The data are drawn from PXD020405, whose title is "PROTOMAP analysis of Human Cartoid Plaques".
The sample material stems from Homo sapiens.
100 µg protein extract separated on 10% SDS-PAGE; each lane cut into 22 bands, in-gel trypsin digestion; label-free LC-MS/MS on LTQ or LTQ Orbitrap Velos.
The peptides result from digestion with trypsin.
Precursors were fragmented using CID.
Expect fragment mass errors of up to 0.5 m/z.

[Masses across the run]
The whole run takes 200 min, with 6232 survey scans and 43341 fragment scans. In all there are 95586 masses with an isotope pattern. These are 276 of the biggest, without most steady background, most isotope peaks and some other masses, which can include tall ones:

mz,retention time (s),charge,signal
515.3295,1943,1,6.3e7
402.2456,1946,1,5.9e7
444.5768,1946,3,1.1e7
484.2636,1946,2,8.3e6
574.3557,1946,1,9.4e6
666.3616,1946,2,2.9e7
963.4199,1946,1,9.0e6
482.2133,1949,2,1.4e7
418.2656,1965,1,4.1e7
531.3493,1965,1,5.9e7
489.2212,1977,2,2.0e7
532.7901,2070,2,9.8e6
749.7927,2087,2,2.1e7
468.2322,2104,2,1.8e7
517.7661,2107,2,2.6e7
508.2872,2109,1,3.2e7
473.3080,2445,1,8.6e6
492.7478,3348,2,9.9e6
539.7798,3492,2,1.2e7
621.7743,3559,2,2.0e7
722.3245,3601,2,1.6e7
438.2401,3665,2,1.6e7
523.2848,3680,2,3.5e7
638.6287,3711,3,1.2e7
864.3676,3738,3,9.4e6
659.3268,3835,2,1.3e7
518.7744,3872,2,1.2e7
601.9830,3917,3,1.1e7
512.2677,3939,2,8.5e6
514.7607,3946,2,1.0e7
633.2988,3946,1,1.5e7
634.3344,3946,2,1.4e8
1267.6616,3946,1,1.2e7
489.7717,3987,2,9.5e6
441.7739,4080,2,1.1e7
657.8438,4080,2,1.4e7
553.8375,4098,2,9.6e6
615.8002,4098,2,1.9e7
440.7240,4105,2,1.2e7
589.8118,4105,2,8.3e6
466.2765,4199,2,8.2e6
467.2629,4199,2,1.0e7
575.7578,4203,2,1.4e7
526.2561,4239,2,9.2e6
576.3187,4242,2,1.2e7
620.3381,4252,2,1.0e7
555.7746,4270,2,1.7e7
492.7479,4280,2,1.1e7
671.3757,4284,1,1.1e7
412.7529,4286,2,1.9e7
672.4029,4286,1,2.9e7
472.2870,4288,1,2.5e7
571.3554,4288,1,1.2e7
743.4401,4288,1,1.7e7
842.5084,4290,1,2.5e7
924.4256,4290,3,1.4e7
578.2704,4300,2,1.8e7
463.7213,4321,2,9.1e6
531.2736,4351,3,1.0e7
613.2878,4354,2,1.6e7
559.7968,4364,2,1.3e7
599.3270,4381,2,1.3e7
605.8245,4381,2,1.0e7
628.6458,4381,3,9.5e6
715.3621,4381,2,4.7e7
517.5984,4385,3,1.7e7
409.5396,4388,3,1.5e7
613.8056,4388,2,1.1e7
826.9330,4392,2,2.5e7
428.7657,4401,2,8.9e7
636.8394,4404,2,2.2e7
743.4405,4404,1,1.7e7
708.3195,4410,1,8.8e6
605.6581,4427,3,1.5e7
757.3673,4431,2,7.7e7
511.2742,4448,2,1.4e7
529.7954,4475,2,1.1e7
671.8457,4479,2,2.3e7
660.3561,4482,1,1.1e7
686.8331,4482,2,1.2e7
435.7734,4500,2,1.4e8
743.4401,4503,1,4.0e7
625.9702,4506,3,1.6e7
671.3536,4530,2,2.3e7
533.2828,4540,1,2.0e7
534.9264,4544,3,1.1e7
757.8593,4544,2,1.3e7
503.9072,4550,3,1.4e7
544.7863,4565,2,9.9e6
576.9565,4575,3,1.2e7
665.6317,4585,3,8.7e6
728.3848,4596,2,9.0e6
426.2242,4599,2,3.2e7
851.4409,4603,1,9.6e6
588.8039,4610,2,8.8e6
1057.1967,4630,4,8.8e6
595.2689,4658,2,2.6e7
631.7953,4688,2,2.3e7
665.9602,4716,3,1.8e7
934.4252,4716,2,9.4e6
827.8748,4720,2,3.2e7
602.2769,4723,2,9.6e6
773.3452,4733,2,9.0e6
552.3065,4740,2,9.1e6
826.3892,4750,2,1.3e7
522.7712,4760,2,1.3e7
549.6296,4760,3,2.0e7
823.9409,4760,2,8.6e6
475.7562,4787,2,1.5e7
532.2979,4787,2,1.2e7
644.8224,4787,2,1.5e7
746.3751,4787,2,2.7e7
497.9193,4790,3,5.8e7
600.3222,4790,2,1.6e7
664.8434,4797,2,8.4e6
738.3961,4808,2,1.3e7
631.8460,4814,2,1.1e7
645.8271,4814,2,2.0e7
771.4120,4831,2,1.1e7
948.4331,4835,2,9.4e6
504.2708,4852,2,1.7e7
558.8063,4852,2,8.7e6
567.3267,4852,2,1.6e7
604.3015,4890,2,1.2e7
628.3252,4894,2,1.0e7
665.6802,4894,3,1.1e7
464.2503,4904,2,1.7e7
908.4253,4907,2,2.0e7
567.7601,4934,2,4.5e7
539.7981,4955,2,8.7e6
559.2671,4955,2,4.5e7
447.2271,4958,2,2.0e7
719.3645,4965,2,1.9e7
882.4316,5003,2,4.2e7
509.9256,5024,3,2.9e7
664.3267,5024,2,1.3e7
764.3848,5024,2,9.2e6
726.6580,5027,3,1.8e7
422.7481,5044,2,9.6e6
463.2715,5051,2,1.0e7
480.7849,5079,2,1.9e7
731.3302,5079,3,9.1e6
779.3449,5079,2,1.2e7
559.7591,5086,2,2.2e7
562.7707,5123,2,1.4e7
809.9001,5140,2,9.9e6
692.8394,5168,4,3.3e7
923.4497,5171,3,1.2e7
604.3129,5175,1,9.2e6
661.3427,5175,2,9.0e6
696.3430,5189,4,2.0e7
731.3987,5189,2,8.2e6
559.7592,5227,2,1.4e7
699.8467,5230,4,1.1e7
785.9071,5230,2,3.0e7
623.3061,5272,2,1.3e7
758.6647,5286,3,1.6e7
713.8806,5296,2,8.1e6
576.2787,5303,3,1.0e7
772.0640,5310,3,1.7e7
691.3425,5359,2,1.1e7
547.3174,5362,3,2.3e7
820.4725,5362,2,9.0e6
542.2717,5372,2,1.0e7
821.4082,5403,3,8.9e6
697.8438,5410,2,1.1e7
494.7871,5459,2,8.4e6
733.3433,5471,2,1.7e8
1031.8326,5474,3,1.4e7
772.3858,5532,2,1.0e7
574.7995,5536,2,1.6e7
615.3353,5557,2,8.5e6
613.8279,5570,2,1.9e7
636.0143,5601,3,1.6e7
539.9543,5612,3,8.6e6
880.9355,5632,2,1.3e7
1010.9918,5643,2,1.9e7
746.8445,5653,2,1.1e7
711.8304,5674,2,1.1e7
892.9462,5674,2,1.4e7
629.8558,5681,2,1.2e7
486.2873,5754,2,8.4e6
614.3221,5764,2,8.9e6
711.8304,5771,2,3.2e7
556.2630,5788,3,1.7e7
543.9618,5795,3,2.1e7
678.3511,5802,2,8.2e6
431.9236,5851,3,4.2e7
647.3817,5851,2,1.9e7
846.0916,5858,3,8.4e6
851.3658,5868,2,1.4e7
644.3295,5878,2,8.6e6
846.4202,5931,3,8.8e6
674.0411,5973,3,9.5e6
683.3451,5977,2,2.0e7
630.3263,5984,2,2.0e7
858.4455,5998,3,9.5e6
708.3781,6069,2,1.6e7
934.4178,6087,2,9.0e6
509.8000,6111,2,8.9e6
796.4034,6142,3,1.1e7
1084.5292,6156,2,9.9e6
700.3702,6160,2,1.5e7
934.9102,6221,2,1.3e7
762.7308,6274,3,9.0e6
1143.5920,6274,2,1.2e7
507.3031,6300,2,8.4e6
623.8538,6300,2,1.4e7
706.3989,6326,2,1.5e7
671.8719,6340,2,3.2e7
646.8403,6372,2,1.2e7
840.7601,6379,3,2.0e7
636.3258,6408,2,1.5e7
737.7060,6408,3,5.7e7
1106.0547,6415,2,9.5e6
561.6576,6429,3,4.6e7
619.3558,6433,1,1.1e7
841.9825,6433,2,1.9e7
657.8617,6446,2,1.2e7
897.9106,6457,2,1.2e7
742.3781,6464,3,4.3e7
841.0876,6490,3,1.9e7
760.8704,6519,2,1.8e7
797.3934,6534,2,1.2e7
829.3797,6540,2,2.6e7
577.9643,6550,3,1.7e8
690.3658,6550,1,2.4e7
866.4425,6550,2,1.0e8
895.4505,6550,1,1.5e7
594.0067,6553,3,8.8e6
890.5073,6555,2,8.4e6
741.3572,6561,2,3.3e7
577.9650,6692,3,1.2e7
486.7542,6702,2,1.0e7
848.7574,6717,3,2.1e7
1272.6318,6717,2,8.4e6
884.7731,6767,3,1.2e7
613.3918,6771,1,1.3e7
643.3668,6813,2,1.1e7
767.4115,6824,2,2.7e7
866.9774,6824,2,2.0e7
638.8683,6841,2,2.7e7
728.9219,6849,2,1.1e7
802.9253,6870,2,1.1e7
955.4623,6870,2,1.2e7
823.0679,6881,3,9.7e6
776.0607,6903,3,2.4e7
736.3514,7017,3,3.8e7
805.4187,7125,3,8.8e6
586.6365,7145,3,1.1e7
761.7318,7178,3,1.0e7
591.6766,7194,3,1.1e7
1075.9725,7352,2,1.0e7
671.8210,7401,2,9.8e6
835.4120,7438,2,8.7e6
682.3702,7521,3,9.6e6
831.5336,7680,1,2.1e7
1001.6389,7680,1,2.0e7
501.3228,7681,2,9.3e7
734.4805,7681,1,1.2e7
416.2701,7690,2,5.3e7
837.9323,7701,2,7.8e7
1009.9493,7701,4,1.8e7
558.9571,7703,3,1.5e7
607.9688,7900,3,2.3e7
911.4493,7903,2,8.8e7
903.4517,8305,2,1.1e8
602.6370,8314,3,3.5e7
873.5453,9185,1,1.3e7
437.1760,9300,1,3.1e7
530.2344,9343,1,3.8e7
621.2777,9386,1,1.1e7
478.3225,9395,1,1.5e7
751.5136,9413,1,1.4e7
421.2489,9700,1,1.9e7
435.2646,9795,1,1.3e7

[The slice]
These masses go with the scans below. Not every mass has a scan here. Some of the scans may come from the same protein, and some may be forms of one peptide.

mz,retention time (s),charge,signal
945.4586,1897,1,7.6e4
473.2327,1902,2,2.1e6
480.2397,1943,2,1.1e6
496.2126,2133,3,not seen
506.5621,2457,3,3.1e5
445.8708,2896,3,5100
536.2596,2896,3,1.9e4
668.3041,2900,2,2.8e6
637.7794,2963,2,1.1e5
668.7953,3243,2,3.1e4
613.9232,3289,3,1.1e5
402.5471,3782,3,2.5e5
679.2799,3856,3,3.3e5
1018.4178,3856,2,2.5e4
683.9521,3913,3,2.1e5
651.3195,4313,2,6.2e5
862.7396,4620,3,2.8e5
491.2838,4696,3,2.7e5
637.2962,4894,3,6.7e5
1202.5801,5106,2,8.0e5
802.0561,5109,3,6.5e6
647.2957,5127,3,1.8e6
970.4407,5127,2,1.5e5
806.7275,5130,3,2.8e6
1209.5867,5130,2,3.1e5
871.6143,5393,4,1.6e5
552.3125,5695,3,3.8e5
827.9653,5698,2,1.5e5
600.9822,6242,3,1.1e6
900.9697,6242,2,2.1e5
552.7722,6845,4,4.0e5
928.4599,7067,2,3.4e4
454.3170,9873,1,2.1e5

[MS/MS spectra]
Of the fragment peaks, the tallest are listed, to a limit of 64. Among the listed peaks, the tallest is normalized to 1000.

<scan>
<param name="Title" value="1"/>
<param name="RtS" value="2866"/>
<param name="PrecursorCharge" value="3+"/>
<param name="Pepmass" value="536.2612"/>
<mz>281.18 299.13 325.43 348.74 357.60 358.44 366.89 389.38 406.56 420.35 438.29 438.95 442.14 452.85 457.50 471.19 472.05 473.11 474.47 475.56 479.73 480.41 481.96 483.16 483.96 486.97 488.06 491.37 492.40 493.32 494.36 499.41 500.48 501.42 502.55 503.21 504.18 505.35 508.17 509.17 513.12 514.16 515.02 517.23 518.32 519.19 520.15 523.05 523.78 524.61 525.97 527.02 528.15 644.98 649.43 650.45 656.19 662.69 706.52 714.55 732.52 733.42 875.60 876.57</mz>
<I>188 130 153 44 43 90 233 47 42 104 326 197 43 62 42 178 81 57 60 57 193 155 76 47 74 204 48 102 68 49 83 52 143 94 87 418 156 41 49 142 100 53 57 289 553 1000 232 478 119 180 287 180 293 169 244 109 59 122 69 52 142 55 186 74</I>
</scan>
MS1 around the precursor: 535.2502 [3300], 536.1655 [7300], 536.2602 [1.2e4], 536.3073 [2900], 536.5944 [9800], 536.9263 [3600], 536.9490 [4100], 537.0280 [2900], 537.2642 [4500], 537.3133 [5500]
Fragment assignments: 519.19 -> b9-H2O++; 438.29 -> y8++; 649.43 -> y6; 366.89 -> b6++; 479.73 -> b8++; 875.60 -> y8; 325.43 -> y6++; 732.52 -> b6; 650.45 -> y6 isotope; 481.96 -> y9++; 876.57 -> y8 isotope; 733.42 -> b6 isotope
Candidate sequences:
1) TRVC[Propionamide]NSPEPQYGGK	speculative
Source protein: Thrombospondin-2 (THBS2, P35442), if the peptide is right

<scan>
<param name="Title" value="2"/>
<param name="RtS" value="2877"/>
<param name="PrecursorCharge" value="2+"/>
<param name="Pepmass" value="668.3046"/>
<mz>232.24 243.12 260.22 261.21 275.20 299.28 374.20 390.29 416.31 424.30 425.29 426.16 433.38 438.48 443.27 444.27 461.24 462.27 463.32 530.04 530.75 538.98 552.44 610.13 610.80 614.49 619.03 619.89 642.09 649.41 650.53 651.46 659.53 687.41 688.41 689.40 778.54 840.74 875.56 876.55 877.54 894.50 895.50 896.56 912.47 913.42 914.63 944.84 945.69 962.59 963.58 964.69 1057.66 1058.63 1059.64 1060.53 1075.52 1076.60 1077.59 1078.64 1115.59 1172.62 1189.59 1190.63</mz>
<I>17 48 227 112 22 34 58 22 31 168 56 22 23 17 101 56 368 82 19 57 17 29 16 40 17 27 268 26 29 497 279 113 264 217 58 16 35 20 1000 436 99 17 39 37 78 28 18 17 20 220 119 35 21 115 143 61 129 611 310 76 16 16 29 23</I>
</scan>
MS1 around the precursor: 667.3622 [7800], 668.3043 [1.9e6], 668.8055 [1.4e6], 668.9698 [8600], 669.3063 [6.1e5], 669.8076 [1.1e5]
Fragment assignments: 875.56 -> y8; 1076.60 -> y10; 649.41 -> y6; 876.55 -> y8 isotope; 461.24 -> b4; 1077.59 -> y10 isotope; 650.53 -> y6 isotope; 619.03 -> y11++; 659.53 -> prec-H2O++; 260.22 -> b2; 962.59 -> y9; 687.41 -> b6; 424.30 -> y4; 1059.64 -> y10-NH3; 1075.52 -> b9; 963.58 -> y9 isotope; 1058.63 -> y10-H2O or b9-NH3; 261.21 -> y3; 443.27 -> b4-H2O; 462.27 -> b4 isotope; 912.47 -> b8; 1060.53 -> y10-NH3 isotope; 688.41 -> b6 isotope; 374.20 -> b3; 425.29 -> y4 isotope; 895.50 -> b8-NH3; 778.54 -> y7; 538.98 -> y10++; 1189.59 -> b11; 913.42 -> b8 isotope; 1190.63 -> b11 isotope; 433.38 -> a4; 1057.66 -> b9-H2O; 894.50 -> b8-H2O; 552.44 -> y5
Candidate sequences:
1) VC[Carbamidomethyl]NSPEPQYGGK	firm
Source protein: Thrombospondin-2 (THBS2, P35442)

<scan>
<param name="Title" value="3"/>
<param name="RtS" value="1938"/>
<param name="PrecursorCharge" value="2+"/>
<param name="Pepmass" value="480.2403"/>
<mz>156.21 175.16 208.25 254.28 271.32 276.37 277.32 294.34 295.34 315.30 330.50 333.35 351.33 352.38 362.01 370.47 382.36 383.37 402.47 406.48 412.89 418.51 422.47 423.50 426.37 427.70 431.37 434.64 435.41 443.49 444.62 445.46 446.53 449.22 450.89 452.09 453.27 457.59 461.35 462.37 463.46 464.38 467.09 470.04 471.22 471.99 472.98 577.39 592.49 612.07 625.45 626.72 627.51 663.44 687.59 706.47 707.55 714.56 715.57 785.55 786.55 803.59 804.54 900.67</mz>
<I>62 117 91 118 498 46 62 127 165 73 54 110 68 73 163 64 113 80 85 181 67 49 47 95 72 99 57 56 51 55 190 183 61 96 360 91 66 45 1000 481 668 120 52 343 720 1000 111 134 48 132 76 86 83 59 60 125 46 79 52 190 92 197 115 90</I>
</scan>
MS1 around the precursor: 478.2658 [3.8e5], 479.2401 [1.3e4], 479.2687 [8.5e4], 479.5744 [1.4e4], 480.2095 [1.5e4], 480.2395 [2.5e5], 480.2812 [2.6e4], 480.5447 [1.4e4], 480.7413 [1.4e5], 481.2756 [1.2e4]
Fragment assignments: no assignments
Candidate sequences: no peptide assigned

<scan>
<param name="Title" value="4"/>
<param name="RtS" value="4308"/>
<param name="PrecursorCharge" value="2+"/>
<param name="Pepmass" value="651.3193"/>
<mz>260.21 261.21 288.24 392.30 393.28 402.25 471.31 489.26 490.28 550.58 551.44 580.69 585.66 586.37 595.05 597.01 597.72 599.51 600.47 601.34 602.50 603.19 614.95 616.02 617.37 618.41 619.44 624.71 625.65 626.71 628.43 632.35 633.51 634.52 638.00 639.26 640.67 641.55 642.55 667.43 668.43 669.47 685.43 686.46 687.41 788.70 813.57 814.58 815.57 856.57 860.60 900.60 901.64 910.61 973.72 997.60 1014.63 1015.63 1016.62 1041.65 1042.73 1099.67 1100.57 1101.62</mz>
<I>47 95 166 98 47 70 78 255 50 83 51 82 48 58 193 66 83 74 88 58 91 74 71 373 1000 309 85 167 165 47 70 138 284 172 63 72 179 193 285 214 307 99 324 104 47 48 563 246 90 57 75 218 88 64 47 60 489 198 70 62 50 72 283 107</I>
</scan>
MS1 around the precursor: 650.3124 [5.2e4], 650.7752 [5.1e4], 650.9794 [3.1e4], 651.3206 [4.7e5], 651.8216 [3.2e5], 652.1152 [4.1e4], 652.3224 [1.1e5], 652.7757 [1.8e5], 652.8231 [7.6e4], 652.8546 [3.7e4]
Fragment assignments: 617.37 -> y6; 813.57 -> y8; 1014.63 -> y10; 685.43 -> b6; 618.41 -> y6 isotope; 668.43 -> b6-NH3; 642.55 -> prec-H2O++; 489.26 -> b4; 814.58 -> y8 isotope; 900.60 -> y9; 667.43 -> b6-H2O; 1015.63 -> y10 isotope; 595.05 -> y11++; 288.24 -> b2; 686.46 -> b6 isotope; 669.47 -> b6-NH3 isotope; 392.30 -> y4; 261.21 -> y3; 901.64 -> y9 isotope; 600.47 -> y6-NH3; 471.31 -> b4-H2O; 402.25 -> b3; 910.61 -> b8; 1041.65 -> b9; 997.60 -> y10-NH3; 586.37 -> b5; 490.28 -> b4 isotope; 1042.73 -> b9 isotope; 260.21 -> a2
Candidate sequences:
1) LC[Propionamide]NSPVPQMGGK	good
Source protein: Thrombospondin-2 (THBS2, P35442)

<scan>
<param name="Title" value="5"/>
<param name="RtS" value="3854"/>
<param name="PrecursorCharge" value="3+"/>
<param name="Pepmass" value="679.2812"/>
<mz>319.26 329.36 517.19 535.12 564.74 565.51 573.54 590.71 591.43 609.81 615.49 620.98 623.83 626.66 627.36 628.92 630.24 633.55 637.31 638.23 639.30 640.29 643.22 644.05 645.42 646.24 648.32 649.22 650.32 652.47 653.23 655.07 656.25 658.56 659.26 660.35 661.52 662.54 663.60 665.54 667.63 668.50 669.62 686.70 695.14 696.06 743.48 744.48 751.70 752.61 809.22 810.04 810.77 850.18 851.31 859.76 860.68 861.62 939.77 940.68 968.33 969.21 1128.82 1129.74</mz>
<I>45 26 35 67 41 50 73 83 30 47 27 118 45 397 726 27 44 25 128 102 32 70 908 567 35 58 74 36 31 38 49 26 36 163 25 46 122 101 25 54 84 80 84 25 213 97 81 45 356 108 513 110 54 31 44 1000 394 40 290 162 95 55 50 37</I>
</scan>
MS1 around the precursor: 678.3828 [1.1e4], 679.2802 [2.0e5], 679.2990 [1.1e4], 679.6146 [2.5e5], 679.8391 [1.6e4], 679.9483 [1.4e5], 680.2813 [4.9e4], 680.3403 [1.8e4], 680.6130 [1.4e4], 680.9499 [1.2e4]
Fragment assignments: 859.76 -> y15++; 809.22 -> y14++; 626.66 -> y16+++; 751.70 -> y13++; 939.77 -> y16++; 695.14 -> y12++; 968.33 -> y17++ or y9-NH3; 590.71 -> b10++; 743.48 -> y7; 648.32 -> b6; 535.12 -> b5; 744.48 -> y7 isotope; 319.26 -> b3; 630.24 -> b6-H2O; 649.22 -> b6 isotope
Candidate sequences:
1) TGC[Carbamidomethyl]TDINEC[Carbamidomethyl]EIGAHNC[Carbamidomethyl]GK	firm
Source protein: Fibrillin-1 (FBN1, P35555)

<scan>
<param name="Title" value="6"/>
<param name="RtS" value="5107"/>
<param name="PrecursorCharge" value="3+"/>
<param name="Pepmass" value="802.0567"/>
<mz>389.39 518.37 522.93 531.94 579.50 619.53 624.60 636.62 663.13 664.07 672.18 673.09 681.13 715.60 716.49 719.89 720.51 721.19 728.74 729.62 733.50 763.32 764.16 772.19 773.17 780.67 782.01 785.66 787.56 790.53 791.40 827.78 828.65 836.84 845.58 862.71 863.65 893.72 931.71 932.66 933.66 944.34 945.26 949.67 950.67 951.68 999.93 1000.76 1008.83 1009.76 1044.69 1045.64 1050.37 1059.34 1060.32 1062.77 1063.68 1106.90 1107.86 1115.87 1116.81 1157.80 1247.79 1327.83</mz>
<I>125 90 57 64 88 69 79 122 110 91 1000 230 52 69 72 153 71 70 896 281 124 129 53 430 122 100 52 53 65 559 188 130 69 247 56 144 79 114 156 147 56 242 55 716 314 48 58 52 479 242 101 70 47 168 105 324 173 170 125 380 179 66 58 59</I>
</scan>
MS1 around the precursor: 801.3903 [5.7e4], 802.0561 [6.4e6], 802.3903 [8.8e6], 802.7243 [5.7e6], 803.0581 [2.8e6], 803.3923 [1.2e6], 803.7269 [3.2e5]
Fragment assignments: 672.18 -> b13++; 728.74 -> b14++; 949.67 -> y8; 1008.83 -> b19++; 772.19 -> b15++; 1115.87 -> b21++; 1062.77 -> y9; 950.67 -> y8 isotope; 836.84 -> b16++; 944.34 -> b18++; 1063.68 -> y9 isotope; 1106.90 -> b21-H2O++; 1059.34 -> b20++; 931.71 -> y8-H2O; 862.71 -> y7; 827.78 -> b16-H2O++; 763.32 -> b15-H2O++; 389.39 -> y3; 733.50 -> y6; 636.62 -> b12++; 893.72 -> b17++; 663.13 -> b13-H2O++; 1044.69 -> b10 or y9-H2O; 518.37 -> y4; 579.50 -> b11++; 863.65 -> y7 isotope; 624.60 -> y11++; 716.49 -> y6-NH3; 619.53 -> y5; 715.60 -> y6-H2O; 1157.80 -> b11; 787.56 -> b7; 531.94 -> y9++; 1247.79 -> y11; 845.58 -> y7-NH3; 681.13 -> y12++
Candidate sequences:
1) KGC[Carbamidomethyl]QQGQGAEINAISENTETLR	firm
Source protein: Thrombospondin-2 (THBS2, P35442)

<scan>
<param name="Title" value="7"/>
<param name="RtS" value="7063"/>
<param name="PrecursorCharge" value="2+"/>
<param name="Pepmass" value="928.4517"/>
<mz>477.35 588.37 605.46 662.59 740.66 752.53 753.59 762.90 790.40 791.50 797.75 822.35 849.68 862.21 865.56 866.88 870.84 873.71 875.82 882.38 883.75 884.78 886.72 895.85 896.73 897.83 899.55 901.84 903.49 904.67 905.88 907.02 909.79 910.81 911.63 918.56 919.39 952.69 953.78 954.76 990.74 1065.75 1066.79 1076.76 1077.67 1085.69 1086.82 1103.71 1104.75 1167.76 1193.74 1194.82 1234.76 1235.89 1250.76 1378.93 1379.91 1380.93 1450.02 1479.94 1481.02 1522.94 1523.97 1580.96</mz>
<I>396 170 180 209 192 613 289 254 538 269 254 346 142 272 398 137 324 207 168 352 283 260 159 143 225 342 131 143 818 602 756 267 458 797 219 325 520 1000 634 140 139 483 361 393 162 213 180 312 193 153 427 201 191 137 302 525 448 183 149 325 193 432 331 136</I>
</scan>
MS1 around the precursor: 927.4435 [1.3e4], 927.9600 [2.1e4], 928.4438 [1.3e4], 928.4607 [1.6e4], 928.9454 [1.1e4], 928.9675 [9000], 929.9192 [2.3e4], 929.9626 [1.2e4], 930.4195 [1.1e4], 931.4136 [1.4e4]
Fragment assignments: 952.69 -> y8; 903.49 -> b8; 953.78 -> y8 isotope; 752.53 -> y6; 904.67 -> b8 isotope; 790.40 -> b7; 1378.93 -> y12; 919.39 -> prec-H2O++; 1065.75 -> y9; 1379.91 -> y12 isotope; 1193.74 -> y10; 865.56 -> y7; 477.35 -> y4 or b4; 1066.79 -> y9 isotope; 822.35 -> y14++; 1479.94 -> y13; 870.84 -> y15++; 1103.71 -> b10; 1250.76 -> b11; 753.59 -> y6 isotope; 791.50 -> b7 isotope; 1085.69 -> b10-H2O; 1194.82 -> y10 isotope; 1481.02 -> y13 isotope; 1104.75 -> b10 isotope; 740.66 -> y13++; 605.46 -> y5; 1086.82 -> b10-H2O isotope; 588.37 -> y5-NH3; 990.74 -> b9; 1580.96 -> b14
Candidate sequences:
1) DPYTGQQISLFQAMQK at M+1	good
Source protein: Plectin (PLEC, Q15149) (or a close relative)

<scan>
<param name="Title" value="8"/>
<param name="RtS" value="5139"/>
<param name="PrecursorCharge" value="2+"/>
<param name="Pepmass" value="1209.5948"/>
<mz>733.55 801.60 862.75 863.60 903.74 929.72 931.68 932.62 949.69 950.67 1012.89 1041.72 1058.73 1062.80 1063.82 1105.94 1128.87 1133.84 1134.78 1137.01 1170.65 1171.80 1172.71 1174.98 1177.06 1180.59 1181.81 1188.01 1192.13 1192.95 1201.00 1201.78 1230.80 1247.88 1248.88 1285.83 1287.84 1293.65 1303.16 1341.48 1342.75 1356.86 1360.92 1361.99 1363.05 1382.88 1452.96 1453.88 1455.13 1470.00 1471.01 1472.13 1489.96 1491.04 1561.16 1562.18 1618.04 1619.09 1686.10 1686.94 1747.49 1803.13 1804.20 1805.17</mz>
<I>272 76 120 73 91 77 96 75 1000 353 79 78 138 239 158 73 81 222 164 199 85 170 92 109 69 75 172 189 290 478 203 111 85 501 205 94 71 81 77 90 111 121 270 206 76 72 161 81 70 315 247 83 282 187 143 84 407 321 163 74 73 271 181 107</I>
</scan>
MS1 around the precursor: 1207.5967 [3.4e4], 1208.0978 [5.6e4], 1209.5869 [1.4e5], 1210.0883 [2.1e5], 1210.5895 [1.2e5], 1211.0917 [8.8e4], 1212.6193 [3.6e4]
Compared with scan 6, this peptide measures about 14.03 Da heavier. The peaks in common include scan 6's y6, y7, y8, y9 and y11. Shifted by that mass: that scan's b7 to 801.60, b11 to 1171.80.
Fragment assignments: 949.69 -> y8; 1247.88 -> y11; 1618.04 -> y15; 950.67 -> y8 isotope; 1619.09 -> y15 isotope; 1470.00 -> b14; 1489.96 -> y13; 733.55 -> y6; 1803.13 -> y17; 1360.92 -> y12; 1471.01 -> b14 isotope; 1062.80 -> y9; 1133.84 -> y10; 1361.99 -> y12 isotope; 1248.88 -> y11 isotope; 1201.00 -> prec-H2O++; 1491.04 -> y13 isotope; 1804.20 -> y17 isotope; 1171.80 -> b11; 1134.78 -> y10 isotope; 1686.10 -> b16; 1452.96 -> b14-NH3; 1063.82 -> y9 isotope; 1561.16 -> y14; 1058.73 -> b10; 1356.86 -> b13; 862.75 -> y7; 931.68 -> y8-H2O; 1285.83 -> b12; 1172.71 -> b11 isotope; 1230.80 -> y11-NH3; 1562.18 -> y14 isotope; 1453.88 -> b14-NH3 isotope; 1041.72 -> b10-NH3; 929.72 -> b9; 801.60 -> b7; 1686.94 -> b16 isotope; 863.60 -> y7 isotope
Candidate sequences:
1) K[Methyl]GC[Carbamidomethyl]QQGQGAEINAISENTETLR	good
Source protein: Thrombospondin-2 (THBS2, P35442)

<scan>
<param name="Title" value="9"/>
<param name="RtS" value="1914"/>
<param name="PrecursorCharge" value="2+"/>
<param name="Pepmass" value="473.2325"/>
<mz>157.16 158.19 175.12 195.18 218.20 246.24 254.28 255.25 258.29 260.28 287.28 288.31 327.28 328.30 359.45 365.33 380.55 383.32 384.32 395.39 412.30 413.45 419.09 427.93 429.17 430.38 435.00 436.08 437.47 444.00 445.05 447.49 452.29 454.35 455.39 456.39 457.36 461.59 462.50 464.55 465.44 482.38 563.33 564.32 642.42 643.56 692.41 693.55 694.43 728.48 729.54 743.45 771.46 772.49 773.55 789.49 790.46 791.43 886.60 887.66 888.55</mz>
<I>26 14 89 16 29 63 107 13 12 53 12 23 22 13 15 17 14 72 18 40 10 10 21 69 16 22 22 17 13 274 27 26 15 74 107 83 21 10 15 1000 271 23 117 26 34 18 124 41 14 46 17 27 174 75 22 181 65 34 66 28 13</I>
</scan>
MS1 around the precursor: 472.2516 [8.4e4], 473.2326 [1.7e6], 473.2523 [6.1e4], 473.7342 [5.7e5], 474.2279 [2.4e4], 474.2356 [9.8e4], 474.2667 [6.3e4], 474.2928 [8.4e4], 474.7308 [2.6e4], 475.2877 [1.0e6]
Fragment assignments: 464.55 -> prec-H2O++; 789.49 -> y6; 771.46 -> b6; 692.41 -> y5; 563.33 -> y4; 254.28 -> b2; 175.12 -> y1; 454.35 -> a4; 383.32 -> b3; 790.46 -> y6 isotope; 693.55 -> y5 isotope; 395.39 -> y6++; 642.42 -> b5; 743.45 -> a6; 564.32 -> y4 isotope; 157.16 -> y1-H2O; 482.38 -> b4; 643.56 -> b5 isotope; 384.32 -> b3 isotope
Candidate sequences:
1) RPEVC[Carbamidomethyl]ER	firm
Source protein: Thrombospondin-2 (THBS2, P35442)

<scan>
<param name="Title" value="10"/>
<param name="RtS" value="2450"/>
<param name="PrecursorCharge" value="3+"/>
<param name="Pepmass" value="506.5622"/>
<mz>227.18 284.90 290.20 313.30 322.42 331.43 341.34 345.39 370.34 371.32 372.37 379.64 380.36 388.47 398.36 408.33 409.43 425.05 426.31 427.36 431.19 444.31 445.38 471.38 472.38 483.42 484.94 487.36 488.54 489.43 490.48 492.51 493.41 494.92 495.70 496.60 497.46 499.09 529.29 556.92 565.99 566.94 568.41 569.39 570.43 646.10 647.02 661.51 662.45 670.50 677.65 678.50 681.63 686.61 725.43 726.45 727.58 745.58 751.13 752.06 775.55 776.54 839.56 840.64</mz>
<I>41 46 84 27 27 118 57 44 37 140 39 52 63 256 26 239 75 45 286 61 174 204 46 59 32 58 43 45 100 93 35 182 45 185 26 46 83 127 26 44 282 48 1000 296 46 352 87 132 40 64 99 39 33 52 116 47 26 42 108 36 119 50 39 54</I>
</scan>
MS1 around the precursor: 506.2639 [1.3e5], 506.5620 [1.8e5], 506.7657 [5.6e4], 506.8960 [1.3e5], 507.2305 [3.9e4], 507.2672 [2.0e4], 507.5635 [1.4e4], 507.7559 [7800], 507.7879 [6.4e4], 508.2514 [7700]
Fragment assignments: 646.10 -> y10++; 565.99 -> y9++; 388.47 -> y6++ or b3; 492.51 -> y8-H2O++; 431.19 -> y10+++; 371.32 -> b3-NH3; 661.51 -> y5; 775.55 -> y6; 331.43 -> y5++; 725.43 -> b6-H2O; 677.65 -> b11-H2O++; 776.54 -> y6 isotope; 726.45 -> b6-H2O isotope; 662.45 -> y5 isotope; 370.34 -> b3-H2O
Candidate sequences:
1) QVC[Carbamidomethyl]EPENPC[Propionamide]KDK	speculative
Source protein: Thrombospondin-2 (THBS2, P35442), if the peptide is right

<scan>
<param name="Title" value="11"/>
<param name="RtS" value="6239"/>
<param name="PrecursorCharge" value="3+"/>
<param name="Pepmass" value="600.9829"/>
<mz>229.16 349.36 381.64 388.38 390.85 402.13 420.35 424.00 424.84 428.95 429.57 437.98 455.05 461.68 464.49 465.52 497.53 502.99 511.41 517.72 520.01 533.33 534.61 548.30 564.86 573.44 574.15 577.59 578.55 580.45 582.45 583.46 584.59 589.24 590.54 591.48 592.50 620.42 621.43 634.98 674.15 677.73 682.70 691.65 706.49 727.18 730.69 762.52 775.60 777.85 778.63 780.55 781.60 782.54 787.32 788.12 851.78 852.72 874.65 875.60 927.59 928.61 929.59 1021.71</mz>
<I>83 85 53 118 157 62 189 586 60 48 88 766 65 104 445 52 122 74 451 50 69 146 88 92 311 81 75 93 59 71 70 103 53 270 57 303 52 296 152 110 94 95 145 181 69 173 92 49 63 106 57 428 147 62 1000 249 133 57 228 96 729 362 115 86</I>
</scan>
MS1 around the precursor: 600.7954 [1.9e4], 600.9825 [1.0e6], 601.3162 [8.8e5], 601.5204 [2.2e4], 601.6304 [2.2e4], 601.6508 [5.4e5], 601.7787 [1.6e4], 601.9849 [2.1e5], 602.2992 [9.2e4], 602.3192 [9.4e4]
Fragment assignments: 787.32 -> y14++; 437.98 -> b8++; 927.59 -> y8; 511.41 -> b9++; 464.49 -> y8++; 780.55 -> y7; 928.61 -> y8 isotope; 591.48 -> b10++; 620.42 -> y6; 874.65 -> b8; 420.35 -> y4; 691.65 -> b12++; 727.18 -> b13++; 390.85 -> y7++; 621.43 -> y6 isotope; 781.60 -> y7 isotope; 533.33 -> y5; 851.78 -> y15++; 634.98 -> b11++; 875.60 -> b8 isotope; 674.15 -> y12++; 730.69 -> y13++; 548.30 -> y10++; 1021.71 -> b9; 349.36 -> y3; 229.16 -> b2; 582.45 -> b10-H2O++; 706.49 -> b6; 762.52 -> y7-H2O; 428.95 -> b8-H2O++
Candidate sequences:
1) VELLHNPAFC[Carbamidomethyl]SLATTK	firm
Source protein: Complement C3 (C3, P01024)

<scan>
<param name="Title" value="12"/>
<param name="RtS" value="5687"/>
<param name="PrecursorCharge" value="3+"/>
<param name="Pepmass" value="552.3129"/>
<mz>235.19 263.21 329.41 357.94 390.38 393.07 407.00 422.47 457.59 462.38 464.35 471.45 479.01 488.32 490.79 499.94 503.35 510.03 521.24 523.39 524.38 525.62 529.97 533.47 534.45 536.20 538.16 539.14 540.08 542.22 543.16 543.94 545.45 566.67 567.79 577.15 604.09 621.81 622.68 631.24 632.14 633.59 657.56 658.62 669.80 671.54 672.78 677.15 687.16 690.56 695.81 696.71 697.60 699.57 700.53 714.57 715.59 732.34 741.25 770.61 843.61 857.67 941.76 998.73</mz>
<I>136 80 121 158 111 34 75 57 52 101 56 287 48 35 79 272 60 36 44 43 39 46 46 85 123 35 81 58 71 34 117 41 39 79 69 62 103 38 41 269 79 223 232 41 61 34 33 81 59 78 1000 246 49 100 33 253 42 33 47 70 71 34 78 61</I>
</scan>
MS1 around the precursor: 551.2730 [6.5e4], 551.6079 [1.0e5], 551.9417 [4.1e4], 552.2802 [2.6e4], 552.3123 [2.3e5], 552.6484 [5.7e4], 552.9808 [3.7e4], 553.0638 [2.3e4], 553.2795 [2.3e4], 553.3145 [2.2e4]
Fragment assignments: 471.45 -> b9++; 499.94 -> b10++; 714.57 -> y7; 657.56 -> y6; 633.59 -> b13++; 357.94 -> y7++; 329.41 -> y6++; 390.38 -> y3; 462.38 -> b9-H2O++; 699.57 -> b7; 677.15 -> b14++; 941.76 -> b9; 407.00 -> b8++; 843.61 -> y8; 577.15 -> b12++; 998.73 -> b10; 503.35 -> y4; 422.47 -> y8++; 479.01 -> y9++; 741.25 -> b15++; 715.59 -> y7 isotope; 658.62 -> y6 isotope; 700.53 -> b7 isotope
Candidate sequences:
1) SRGTLLALEGPGLSQR	firm
Source protein: Thrombospondin-2 (THBS2, P35442)

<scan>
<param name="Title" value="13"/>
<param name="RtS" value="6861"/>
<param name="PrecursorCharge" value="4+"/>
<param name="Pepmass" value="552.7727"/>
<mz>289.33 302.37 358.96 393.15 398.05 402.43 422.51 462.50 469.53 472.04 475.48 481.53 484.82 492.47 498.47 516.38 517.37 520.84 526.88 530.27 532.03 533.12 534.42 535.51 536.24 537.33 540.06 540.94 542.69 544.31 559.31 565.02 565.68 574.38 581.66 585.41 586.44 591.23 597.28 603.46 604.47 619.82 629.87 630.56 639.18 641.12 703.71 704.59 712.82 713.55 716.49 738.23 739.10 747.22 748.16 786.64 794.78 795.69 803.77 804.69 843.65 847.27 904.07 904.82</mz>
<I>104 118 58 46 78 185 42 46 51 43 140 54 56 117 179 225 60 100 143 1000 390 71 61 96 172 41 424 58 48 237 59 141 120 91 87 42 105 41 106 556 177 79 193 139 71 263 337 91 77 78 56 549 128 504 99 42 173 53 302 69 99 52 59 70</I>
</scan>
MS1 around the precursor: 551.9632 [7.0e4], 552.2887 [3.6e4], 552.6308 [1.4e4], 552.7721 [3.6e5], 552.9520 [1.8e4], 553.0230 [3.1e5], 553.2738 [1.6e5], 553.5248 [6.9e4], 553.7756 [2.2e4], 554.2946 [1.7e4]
Fragment assignments: 603.46 -> y5; 738.23 -> b13-H2O++; 747.22 -> b13++; 703.71 -> b12++; 803.77 -> b14++ or y7; 641.12 -> b17+++; 516.38 -> y4; 402.43 -> y3; 498.47 -> y4-H2O or b13+++; 604.47 -> y5 isotope; 536.24 -> b14+++; 302.37 -> y5++; 586.44 -> y5-NH3; 289.33 -> y2; 517.37 -> y4 isotope; 904.07 -> b16++; 716.49 -> y6; 847.27 -> b15++
Candidate sequences:
1) GHQDKDTTFDLFSISNINR	firm
Source protein: Thrombospondin-2 (THBS2, P35442)

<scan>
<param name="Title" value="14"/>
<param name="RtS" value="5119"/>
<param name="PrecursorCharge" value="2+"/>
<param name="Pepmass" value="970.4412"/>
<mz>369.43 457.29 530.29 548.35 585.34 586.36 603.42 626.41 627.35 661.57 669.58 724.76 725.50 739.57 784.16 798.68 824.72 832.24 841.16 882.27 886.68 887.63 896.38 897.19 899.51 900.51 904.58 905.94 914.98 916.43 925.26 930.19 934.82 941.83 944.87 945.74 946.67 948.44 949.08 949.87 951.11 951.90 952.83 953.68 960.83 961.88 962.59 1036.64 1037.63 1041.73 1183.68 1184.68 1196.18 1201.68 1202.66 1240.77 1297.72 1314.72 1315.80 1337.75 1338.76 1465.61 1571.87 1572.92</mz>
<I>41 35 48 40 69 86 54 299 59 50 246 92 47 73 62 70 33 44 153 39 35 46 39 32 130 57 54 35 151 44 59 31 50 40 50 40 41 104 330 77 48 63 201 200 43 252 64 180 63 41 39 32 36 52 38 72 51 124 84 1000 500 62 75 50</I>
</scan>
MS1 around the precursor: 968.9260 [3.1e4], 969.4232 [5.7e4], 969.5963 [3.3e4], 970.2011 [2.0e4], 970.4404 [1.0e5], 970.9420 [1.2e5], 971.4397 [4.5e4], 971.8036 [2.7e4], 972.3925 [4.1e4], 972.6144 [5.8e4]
Fragment assignments: 1337.75 -> y11; 1338.76 -> y11 isotope; 626.41 -> y5; 961.88 -> prec-H2O++; 669.58 -> y11++; 1036.64 -> y8; 841.16 -> y14++; 899.51 -> y7; 1314.72 -> b11; 586.36 -> b5-NH3; 1315.80 -> b11 isotope; 1571.87 -> b13; 739.57 -> y6; 1240.77 -> y10; 585.34 -> b5-H2O; 1037.63 -> y8 isotope; 784.16 -> y13++; 627.35 -> y5 isotope; 900.51 -> y7 isotope; 603.42 -> b5; 904.58 -> b8; 1201.68 -> b10; 1297.72 -> b11-NH3; 1572.92 -> b13 isotope; 887.63 -> b8-NH3; 369.43 -> y3; 1041.73 -> b9; 1202.66 -> b10 isotope; 457.29 -> b4-H2O
Candidate sequences:
1) C[Carbamidomethyl]VNTQPGFHC[Carbamidomethyl]LPC[Carbamidomethyl]PPR	firm
Source protein: Thrombospondin-2 (THBS2, P35442)

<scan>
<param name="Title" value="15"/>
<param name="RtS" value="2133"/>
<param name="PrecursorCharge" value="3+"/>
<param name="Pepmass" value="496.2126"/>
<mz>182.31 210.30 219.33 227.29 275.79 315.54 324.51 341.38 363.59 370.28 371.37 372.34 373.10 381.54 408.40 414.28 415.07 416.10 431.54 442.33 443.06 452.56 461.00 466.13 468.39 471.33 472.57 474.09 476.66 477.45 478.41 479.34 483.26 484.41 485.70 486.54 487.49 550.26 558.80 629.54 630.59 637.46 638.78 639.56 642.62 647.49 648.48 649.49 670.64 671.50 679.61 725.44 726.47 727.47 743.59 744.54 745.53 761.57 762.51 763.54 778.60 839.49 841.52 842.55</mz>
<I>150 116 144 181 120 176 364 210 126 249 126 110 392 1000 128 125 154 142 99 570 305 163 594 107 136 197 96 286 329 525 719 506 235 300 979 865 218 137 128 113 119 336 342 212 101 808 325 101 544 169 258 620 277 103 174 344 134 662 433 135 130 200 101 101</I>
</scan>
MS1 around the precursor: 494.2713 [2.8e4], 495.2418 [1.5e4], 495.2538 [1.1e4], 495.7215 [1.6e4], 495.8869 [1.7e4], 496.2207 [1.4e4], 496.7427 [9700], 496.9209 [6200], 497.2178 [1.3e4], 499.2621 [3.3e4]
Fragment assignments: 381.54 -> y6++; 647.49 -> y5; 761.57 -> y6; 638.78 -> y10++; 648.48 -> y5 isotope; 483.26 -> b4-NH3; 558.80 -> y9++
Candidate sequences:
1) [Gln->pyro-Glu]-QVC[Carbamidomethyl]EPENPC[Carbamidomethyl]KDK	good
Source protein: Thrombospondin-2 (THBS2, P35442)

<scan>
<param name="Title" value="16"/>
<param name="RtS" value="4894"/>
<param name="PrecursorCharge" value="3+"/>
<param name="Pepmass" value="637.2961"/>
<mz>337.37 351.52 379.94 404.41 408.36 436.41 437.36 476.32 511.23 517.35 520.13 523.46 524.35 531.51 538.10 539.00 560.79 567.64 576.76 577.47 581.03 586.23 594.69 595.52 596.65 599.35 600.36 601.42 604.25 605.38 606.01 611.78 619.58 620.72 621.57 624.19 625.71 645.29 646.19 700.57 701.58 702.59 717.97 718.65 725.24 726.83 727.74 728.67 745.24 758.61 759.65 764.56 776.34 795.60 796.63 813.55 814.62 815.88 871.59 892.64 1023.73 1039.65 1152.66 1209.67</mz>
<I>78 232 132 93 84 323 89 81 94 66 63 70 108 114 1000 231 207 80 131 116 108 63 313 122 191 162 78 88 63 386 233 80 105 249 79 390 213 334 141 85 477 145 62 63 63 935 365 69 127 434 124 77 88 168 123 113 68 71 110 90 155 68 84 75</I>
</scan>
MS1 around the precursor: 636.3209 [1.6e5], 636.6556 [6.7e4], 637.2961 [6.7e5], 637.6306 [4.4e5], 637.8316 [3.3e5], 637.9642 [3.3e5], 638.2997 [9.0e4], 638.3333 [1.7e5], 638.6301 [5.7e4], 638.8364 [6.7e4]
Fragment assignments: 701.58 -> y6; 758.61 -> y7; 624.19 -> y11++; 605.38 -> b11++; 436.41 -> y8++; 351.52 -> y6++; 596.65 -> b11-H2O++; 702.59 -> y6 isotope; 379.94 -> y7++; 576.76 -> b10++; 745.24 -> b14-H2O++; 759.65 -> y7 isotope; 871.59 -> y8; 404.41 -> y3; 1152.66 -> b10; 476.32 -> b4; 1209.67 -> b11; 1039.65 -> b9; 517.35 -> y4; 717.97 -> y13++
Candidate sequences:
1) SC[Propionamide]DVTSNTC[Carbamidomethyl]LGPSIQTR	fair
Source protein: Thrombospondin-2 (THBS2, P35442), if the peptide is right

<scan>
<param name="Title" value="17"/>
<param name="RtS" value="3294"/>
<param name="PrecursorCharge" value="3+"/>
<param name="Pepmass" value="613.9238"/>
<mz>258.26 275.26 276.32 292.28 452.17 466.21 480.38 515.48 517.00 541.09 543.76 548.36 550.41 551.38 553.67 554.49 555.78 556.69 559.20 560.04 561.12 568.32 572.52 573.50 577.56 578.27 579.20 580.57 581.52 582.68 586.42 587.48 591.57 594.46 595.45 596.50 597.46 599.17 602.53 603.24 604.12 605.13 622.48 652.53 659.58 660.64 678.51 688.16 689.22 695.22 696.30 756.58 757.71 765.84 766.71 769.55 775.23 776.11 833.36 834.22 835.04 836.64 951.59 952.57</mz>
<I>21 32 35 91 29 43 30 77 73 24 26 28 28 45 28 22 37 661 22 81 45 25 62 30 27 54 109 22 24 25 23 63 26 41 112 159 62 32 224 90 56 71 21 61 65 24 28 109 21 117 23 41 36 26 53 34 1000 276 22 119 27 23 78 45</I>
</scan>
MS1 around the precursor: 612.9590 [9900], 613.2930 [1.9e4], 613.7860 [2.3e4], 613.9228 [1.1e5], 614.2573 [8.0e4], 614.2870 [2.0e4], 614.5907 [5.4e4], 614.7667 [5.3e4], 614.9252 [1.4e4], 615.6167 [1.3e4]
Fragment assignments: 775.23 -> y13++; 695.22 -> y6-NH3; 688.16 -> y12++; 292.28 -> b2; 560.04 -> y14+++; 466.21 -> b3; 696.30 -> y6-NH3 isotope
Candidate sequences:
1) YQC[Propionamide]AC[Carbamidomethyl]NPGYHSTPDR	speculative
Source protein: Fibrillin-1 (FBN1, P35555), if the peptide is right

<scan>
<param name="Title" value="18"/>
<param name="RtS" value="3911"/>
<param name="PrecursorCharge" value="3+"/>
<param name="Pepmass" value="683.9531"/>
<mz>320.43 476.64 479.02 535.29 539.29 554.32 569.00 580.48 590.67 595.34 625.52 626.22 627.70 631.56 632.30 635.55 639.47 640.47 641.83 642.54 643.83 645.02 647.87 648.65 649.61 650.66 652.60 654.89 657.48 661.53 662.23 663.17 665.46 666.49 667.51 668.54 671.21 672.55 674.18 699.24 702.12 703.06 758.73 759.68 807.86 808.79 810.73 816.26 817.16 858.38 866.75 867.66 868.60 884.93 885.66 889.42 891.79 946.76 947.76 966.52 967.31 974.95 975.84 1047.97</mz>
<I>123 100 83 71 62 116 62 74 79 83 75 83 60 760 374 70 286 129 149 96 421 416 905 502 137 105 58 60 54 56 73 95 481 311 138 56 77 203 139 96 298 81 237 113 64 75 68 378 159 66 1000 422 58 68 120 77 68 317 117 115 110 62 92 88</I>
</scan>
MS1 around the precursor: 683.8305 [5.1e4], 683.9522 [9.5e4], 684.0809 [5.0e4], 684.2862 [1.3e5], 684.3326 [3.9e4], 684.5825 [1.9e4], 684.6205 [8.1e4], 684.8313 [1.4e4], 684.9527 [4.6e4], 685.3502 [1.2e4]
Fragment assignments: 866.75 -> y15++; 631.56 -> y16+++; 816.26 -> y14++; 946.76 -> y16++; 702.12 -> y12++; 758.73 -> y13++; 590.67 -> b10++; 580.48 -> y10++; 535.29 -> b5; 974.95 -> y17++
Candidate sequences:
1) TGC[Carbamidomethyl]TDINEC[Carbamidomethyl]EIGAHNC[Propionamide]GK	speculative
Source protein: Fibrillin-1 (FBN1, P35555), if the peptide is right

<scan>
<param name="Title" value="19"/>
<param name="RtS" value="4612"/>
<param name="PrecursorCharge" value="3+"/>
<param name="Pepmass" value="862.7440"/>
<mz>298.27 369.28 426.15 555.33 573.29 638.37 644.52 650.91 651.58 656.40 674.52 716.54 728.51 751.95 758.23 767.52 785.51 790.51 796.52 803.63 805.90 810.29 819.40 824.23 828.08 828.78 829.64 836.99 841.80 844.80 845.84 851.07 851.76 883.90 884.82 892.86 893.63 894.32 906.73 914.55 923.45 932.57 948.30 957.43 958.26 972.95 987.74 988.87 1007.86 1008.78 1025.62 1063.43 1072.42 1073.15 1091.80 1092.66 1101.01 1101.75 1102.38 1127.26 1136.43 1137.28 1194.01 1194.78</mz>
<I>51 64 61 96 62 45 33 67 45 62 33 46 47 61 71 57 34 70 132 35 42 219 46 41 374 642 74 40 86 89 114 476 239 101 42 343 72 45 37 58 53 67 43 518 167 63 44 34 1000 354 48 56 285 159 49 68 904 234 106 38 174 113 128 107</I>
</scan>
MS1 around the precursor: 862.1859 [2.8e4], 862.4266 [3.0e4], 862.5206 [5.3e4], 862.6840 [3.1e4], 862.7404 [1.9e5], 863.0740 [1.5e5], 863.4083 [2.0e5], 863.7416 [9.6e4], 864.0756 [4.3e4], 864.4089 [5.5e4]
Fragment assignments: 1007.86 -> y20++ or b21++; 1101.01 -> y22++; 828.78 -> b18++; 957.43 -> y19++; 828.08 -> y17++; 892.86 -> y18++; 1072.42 -> y21++; 1136.43 -> y23++; 1194.01 -> y24++; 555.33 -> y5-H2O or b6-H2O; 650.91 -> y13++; 426.15 -> b5-H2O
Candidate sequences:
1) EADAGETEEPGAEGAGKGEEVVVVEK	firm
Source protein: Apolipoprotein B receptor (APOBR, Q0VD83)

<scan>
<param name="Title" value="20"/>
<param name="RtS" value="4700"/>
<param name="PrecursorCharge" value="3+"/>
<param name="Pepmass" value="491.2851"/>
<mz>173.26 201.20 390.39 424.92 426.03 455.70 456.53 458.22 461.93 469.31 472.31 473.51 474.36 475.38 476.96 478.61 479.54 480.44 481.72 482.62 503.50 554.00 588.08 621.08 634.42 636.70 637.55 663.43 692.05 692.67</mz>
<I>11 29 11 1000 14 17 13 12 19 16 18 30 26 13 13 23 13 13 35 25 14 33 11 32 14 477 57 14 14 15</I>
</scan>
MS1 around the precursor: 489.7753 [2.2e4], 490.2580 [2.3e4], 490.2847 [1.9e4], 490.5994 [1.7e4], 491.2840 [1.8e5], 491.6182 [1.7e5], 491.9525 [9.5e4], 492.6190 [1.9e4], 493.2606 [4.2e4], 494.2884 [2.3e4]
Fragment assignments: 424.92 -> y7++; 636.70 -> y11++; 473.51 -> y8++; 201.20 -> b2
Candidate sequences:
1) SLKVVPEGIRMN[Deamidated]K	fair
Source protein: Complement C3 (C3, P01024), if the peptide is right

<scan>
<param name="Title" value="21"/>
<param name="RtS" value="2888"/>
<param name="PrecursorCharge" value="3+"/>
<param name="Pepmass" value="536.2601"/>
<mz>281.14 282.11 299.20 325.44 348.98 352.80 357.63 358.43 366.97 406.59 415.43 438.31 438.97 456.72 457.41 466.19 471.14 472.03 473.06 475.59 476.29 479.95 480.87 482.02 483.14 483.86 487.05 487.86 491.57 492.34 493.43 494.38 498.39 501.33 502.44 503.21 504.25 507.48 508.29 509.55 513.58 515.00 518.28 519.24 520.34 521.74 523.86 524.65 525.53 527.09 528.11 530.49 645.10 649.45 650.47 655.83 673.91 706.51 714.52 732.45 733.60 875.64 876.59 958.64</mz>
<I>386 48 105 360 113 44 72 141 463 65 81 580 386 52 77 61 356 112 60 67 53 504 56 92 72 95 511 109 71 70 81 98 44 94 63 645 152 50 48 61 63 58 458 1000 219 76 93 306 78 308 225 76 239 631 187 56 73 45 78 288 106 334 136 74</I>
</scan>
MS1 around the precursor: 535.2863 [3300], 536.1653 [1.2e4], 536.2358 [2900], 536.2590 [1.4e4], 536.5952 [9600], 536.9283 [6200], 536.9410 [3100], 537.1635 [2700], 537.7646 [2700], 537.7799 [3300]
Relative to scan 2, the neutral mass is about 271.16 Da heavier. Recurring here: scan 2's y6 and y8. Shifted by that mass: that scan's b4 to 732.45 (b6 here), b6 to 958.64 (b8 here).
Fragment assignments: 649.45 -> y6; 438.31 -> y8++; 479.95 -> b8++; 366.97 -> b6++; 325.44 -> y6++; 875.64 -> y8; 732.45 -> b6; 650.47 -> y6 isotope; 876.59 -> y8 isotope; 733.60 -> b6 isotope; 482.02 -> y9++; 415.43 -> b7++; 714.52 -> b6-H2O; 958.64 -> b8; 673.91 -> b11++
Candidate sequences:
1) TRVC[Propionamide]NSPEPQYGGK	tentative
Source protein: Thrombospondin-2 (THBS2, P35442), if the peptide is right

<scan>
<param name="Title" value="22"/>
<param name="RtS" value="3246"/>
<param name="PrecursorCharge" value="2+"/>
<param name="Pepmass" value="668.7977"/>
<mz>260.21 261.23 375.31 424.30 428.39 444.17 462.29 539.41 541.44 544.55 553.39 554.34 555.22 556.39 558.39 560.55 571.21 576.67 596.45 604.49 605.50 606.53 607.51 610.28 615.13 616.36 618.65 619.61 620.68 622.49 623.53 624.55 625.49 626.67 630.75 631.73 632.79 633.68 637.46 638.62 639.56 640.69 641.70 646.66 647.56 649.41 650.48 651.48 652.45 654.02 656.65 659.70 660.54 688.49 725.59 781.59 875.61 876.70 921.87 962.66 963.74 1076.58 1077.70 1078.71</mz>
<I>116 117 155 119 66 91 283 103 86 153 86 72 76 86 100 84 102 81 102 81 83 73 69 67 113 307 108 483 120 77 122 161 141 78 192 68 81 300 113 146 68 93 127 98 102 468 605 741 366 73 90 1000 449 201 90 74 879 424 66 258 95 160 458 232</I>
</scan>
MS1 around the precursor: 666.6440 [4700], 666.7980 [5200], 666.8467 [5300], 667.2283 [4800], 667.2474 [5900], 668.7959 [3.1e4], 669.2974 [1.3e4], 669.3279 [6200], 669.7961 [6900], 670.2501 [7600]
Compared with scan 2, the neutral mass is about 0.99 Da heavier. Shared peaks include scan 2's b2, y3, y4, y6, y8, y9 and y10++.
Fragment assignments: 659.70 -> prec-H2O++; 875.61 -> y8; 619.61 -> y11++; 649.41 -> y6; 1077.70 -> y10; 876.70 -> y8 isotope; 462.29 -> b4; 962.66 -> y9; 1078.71 -> y10 isotope; 688.49 -> b6; 1076.58 -> b9; 375.31 -> b3; 424.30 -> y4; 261.23 -> y3; 260.21 -> b2; 539.41 -> y10++; 963.74 -> y9 isotope; 541.44 -> b5-H2O
Candidate sequences:
1) VC[Carbamidomethyl]N[Deamidated]SPEPQYGGK	firm
Source protein: Thrombospondin-2 (THBS2, P35442)

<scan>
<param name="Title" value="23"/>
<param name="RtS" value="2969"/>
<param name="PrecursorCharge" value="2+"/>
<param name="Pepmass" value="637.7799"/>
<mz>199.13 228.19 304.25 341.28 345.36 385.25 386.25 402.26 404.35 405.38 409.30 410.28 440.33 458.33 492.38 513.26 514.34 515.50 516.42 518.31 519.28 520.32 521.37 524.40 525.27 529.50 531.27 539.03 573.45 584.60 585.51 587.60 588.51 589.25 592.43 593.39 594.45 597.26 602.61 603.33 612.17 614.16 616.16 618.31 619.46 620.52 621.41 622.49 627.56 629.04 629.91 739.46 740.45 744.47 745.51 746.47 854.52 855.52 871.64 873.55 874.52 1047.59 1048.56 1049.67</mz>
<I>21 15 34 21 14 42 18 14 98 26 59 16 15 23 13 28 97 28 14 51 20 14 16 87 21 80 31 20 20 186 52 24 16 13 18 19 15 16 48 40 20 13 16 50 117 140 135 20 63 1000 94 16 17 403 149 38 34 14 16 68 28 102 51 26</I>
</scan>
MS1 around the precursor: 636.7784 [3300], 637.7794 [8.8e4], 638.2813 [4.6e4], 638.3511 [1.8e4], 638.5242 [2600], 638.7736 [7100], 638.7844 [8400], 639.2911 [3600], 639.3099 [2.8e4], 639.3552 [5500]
Fragment assignments: 629.04 -> prec-H2O++; 744.47 -> y6; 745.51 -> y6 isotope; 1047.59 -> y8; 404.35 -> y3; 514.34 -> b4-NH3; 524.40 -> y8++; 873.55 -> y7; 1048.56 -> y8 isotope; 518.31 -> y4; 385.25 -> b3-NH3; 854.52 -> b7-NH3; 531.27 -> b4; 513.26 -> b4-H2O; 874.52 -> y7 isotope; 515.50 -> b4-NH3 isotope; 405.38 -> y3 isotope; 519.28 -> y4 isotope
Candidate sequences:
1) QVC[Propionamide]EPENPC[Carbamidomethyl]K	good
Source protein: Thrombospondin-2 (THBS2, P35442)

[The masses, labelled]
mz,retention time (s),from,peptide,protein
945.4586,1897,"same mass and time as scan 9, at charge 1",RPEVC[Carbamidomethyl]ER,THBS2
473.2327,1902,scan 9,RPEVC[Carbamidomethyl]ER,THBS2
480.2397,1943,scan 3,unknown,-
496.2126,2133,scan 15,[Gln->pyro-Glu]-QVC[Carbamidomethyl]EPENPC[Carbamidomethyl]KDK,THBS2
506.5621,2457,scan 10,QVC[Carbamidomethyl]EPENPC[Propionamide]KDK (only a guess),"THBS2, if the peptide is right"
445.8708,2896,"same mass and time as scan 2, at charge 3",VC[Carbamidomethyl]NSPEPQYGGK,THBS2
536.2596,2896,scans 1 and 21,TRVC[Propionamide]NSPEPQYGGK (uncertain),"THBS2, if the peptide is right"
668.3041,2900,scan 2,VC[Carbamidomethyl]NSPEPQYGGK,THBS2
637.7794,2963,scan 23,QVC[Propionamide]EPENPC[Carbamidomethyl]K,THBS2
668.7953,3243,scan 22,VC[Carbamidomethyl]N[Deamidated]SPEPQYGGK,THBS2
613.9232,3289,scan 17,YQC[Propionamide]AC[Carbamidomethyl]NPGYHSTPDR (only a guess),"FBN1, if the peptide is right"
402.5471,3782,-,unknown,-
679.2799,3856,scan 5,TGC[Carbamidomethyl]TDINEC[Carbamidomethyl]EIGAHNC[Carbamidomethyl]GK,FBN1
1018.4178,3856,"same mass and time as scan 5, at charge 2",TGC[Carbamidomethyl]TDINEC[Carbamidomethyl]EIGAHNC[Carbamidomethyl]GK,FBN1
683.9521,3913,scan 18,TGC[Carbamidomethyl]TDINEC[Carbamidomethyl]EIGAHNC[Propionamide]GK (only a guess),"FBN1, if the peptide is right"
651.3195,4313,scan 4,LC[Propionamide]NSPVPQMGGK,THBS2
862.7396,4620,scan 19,EADAGETEEPGAEGAGKGEEVVVVEK,APOBR
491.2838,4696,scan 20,SLKVVPEGIRMN[Deamidated]K (uncertain),"C3, if the peptide is right"
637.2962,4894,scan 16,SC[Propionamide]DVTSNTC[Carbamidomethyl]LGPSIQTR (uncertain),"THBS2, if the peptide is right"
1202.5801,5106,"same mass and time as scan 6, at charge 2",KGC[Carbamidomethyl]QQGQGAEINAISENTETLR,THBS2
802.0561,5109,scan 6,KGC[Carbamidomethyl]QQGQGAEINAISENTETLR,THBS2
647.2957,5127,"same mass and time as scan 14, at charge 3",C[Carbamidomethyl]VNTQPGFHC[Carbamidomethyl]LPC[Carbamidomethyl]PPR,THBS2
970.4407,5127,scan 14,C[Carbamidomethyl]VNTQPGFHC[Carbamidomethyl]LPC[Carbamidomethyl]PPR,THBS2
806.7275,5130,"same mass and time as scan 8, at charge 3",K[Methyl]GC[Carbamidomethyl]QQGQGAEINAISENTETLR,THBS2
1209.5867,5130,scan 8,K[Methyl]GC[Carbamidomethyl]QQGQGAEINAISENTETLR,THBS2
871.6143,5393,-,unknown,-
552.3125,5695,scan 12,SRGTLLALEGPGLSQR,THBS2
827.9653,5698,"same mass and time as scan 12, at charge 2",SRGTLLALEGPGLSQR,THBS2
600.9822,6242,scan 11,VELLHNPAFC[Carbamidomethyl]SLATTK,C3
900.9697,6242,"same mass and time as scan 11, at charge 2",VELLHNPAFC[Carbamidomethyl]SLATTK,C3
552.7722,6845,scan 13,GHQDKDTTFDLFSISNINR,THBS2
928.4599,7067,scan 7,DPYTGQQISLFQAMQK at M+1,PLEC (or a close relative)
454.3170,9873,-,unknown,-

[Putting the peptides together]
- Scans 2, 4, 6, 8, 9, 12, 13, 14, 15, 22 and 23: 9 peptides of Thrombospondin-2 (THBS2, P35442). These scans cover residues 19-37, 96-111, 224-245, 262-268, 463-474, 520-531, 610-625 and 644-655 of its 1172 residues. Scans 1, 10, 16 and 21 may belong here too.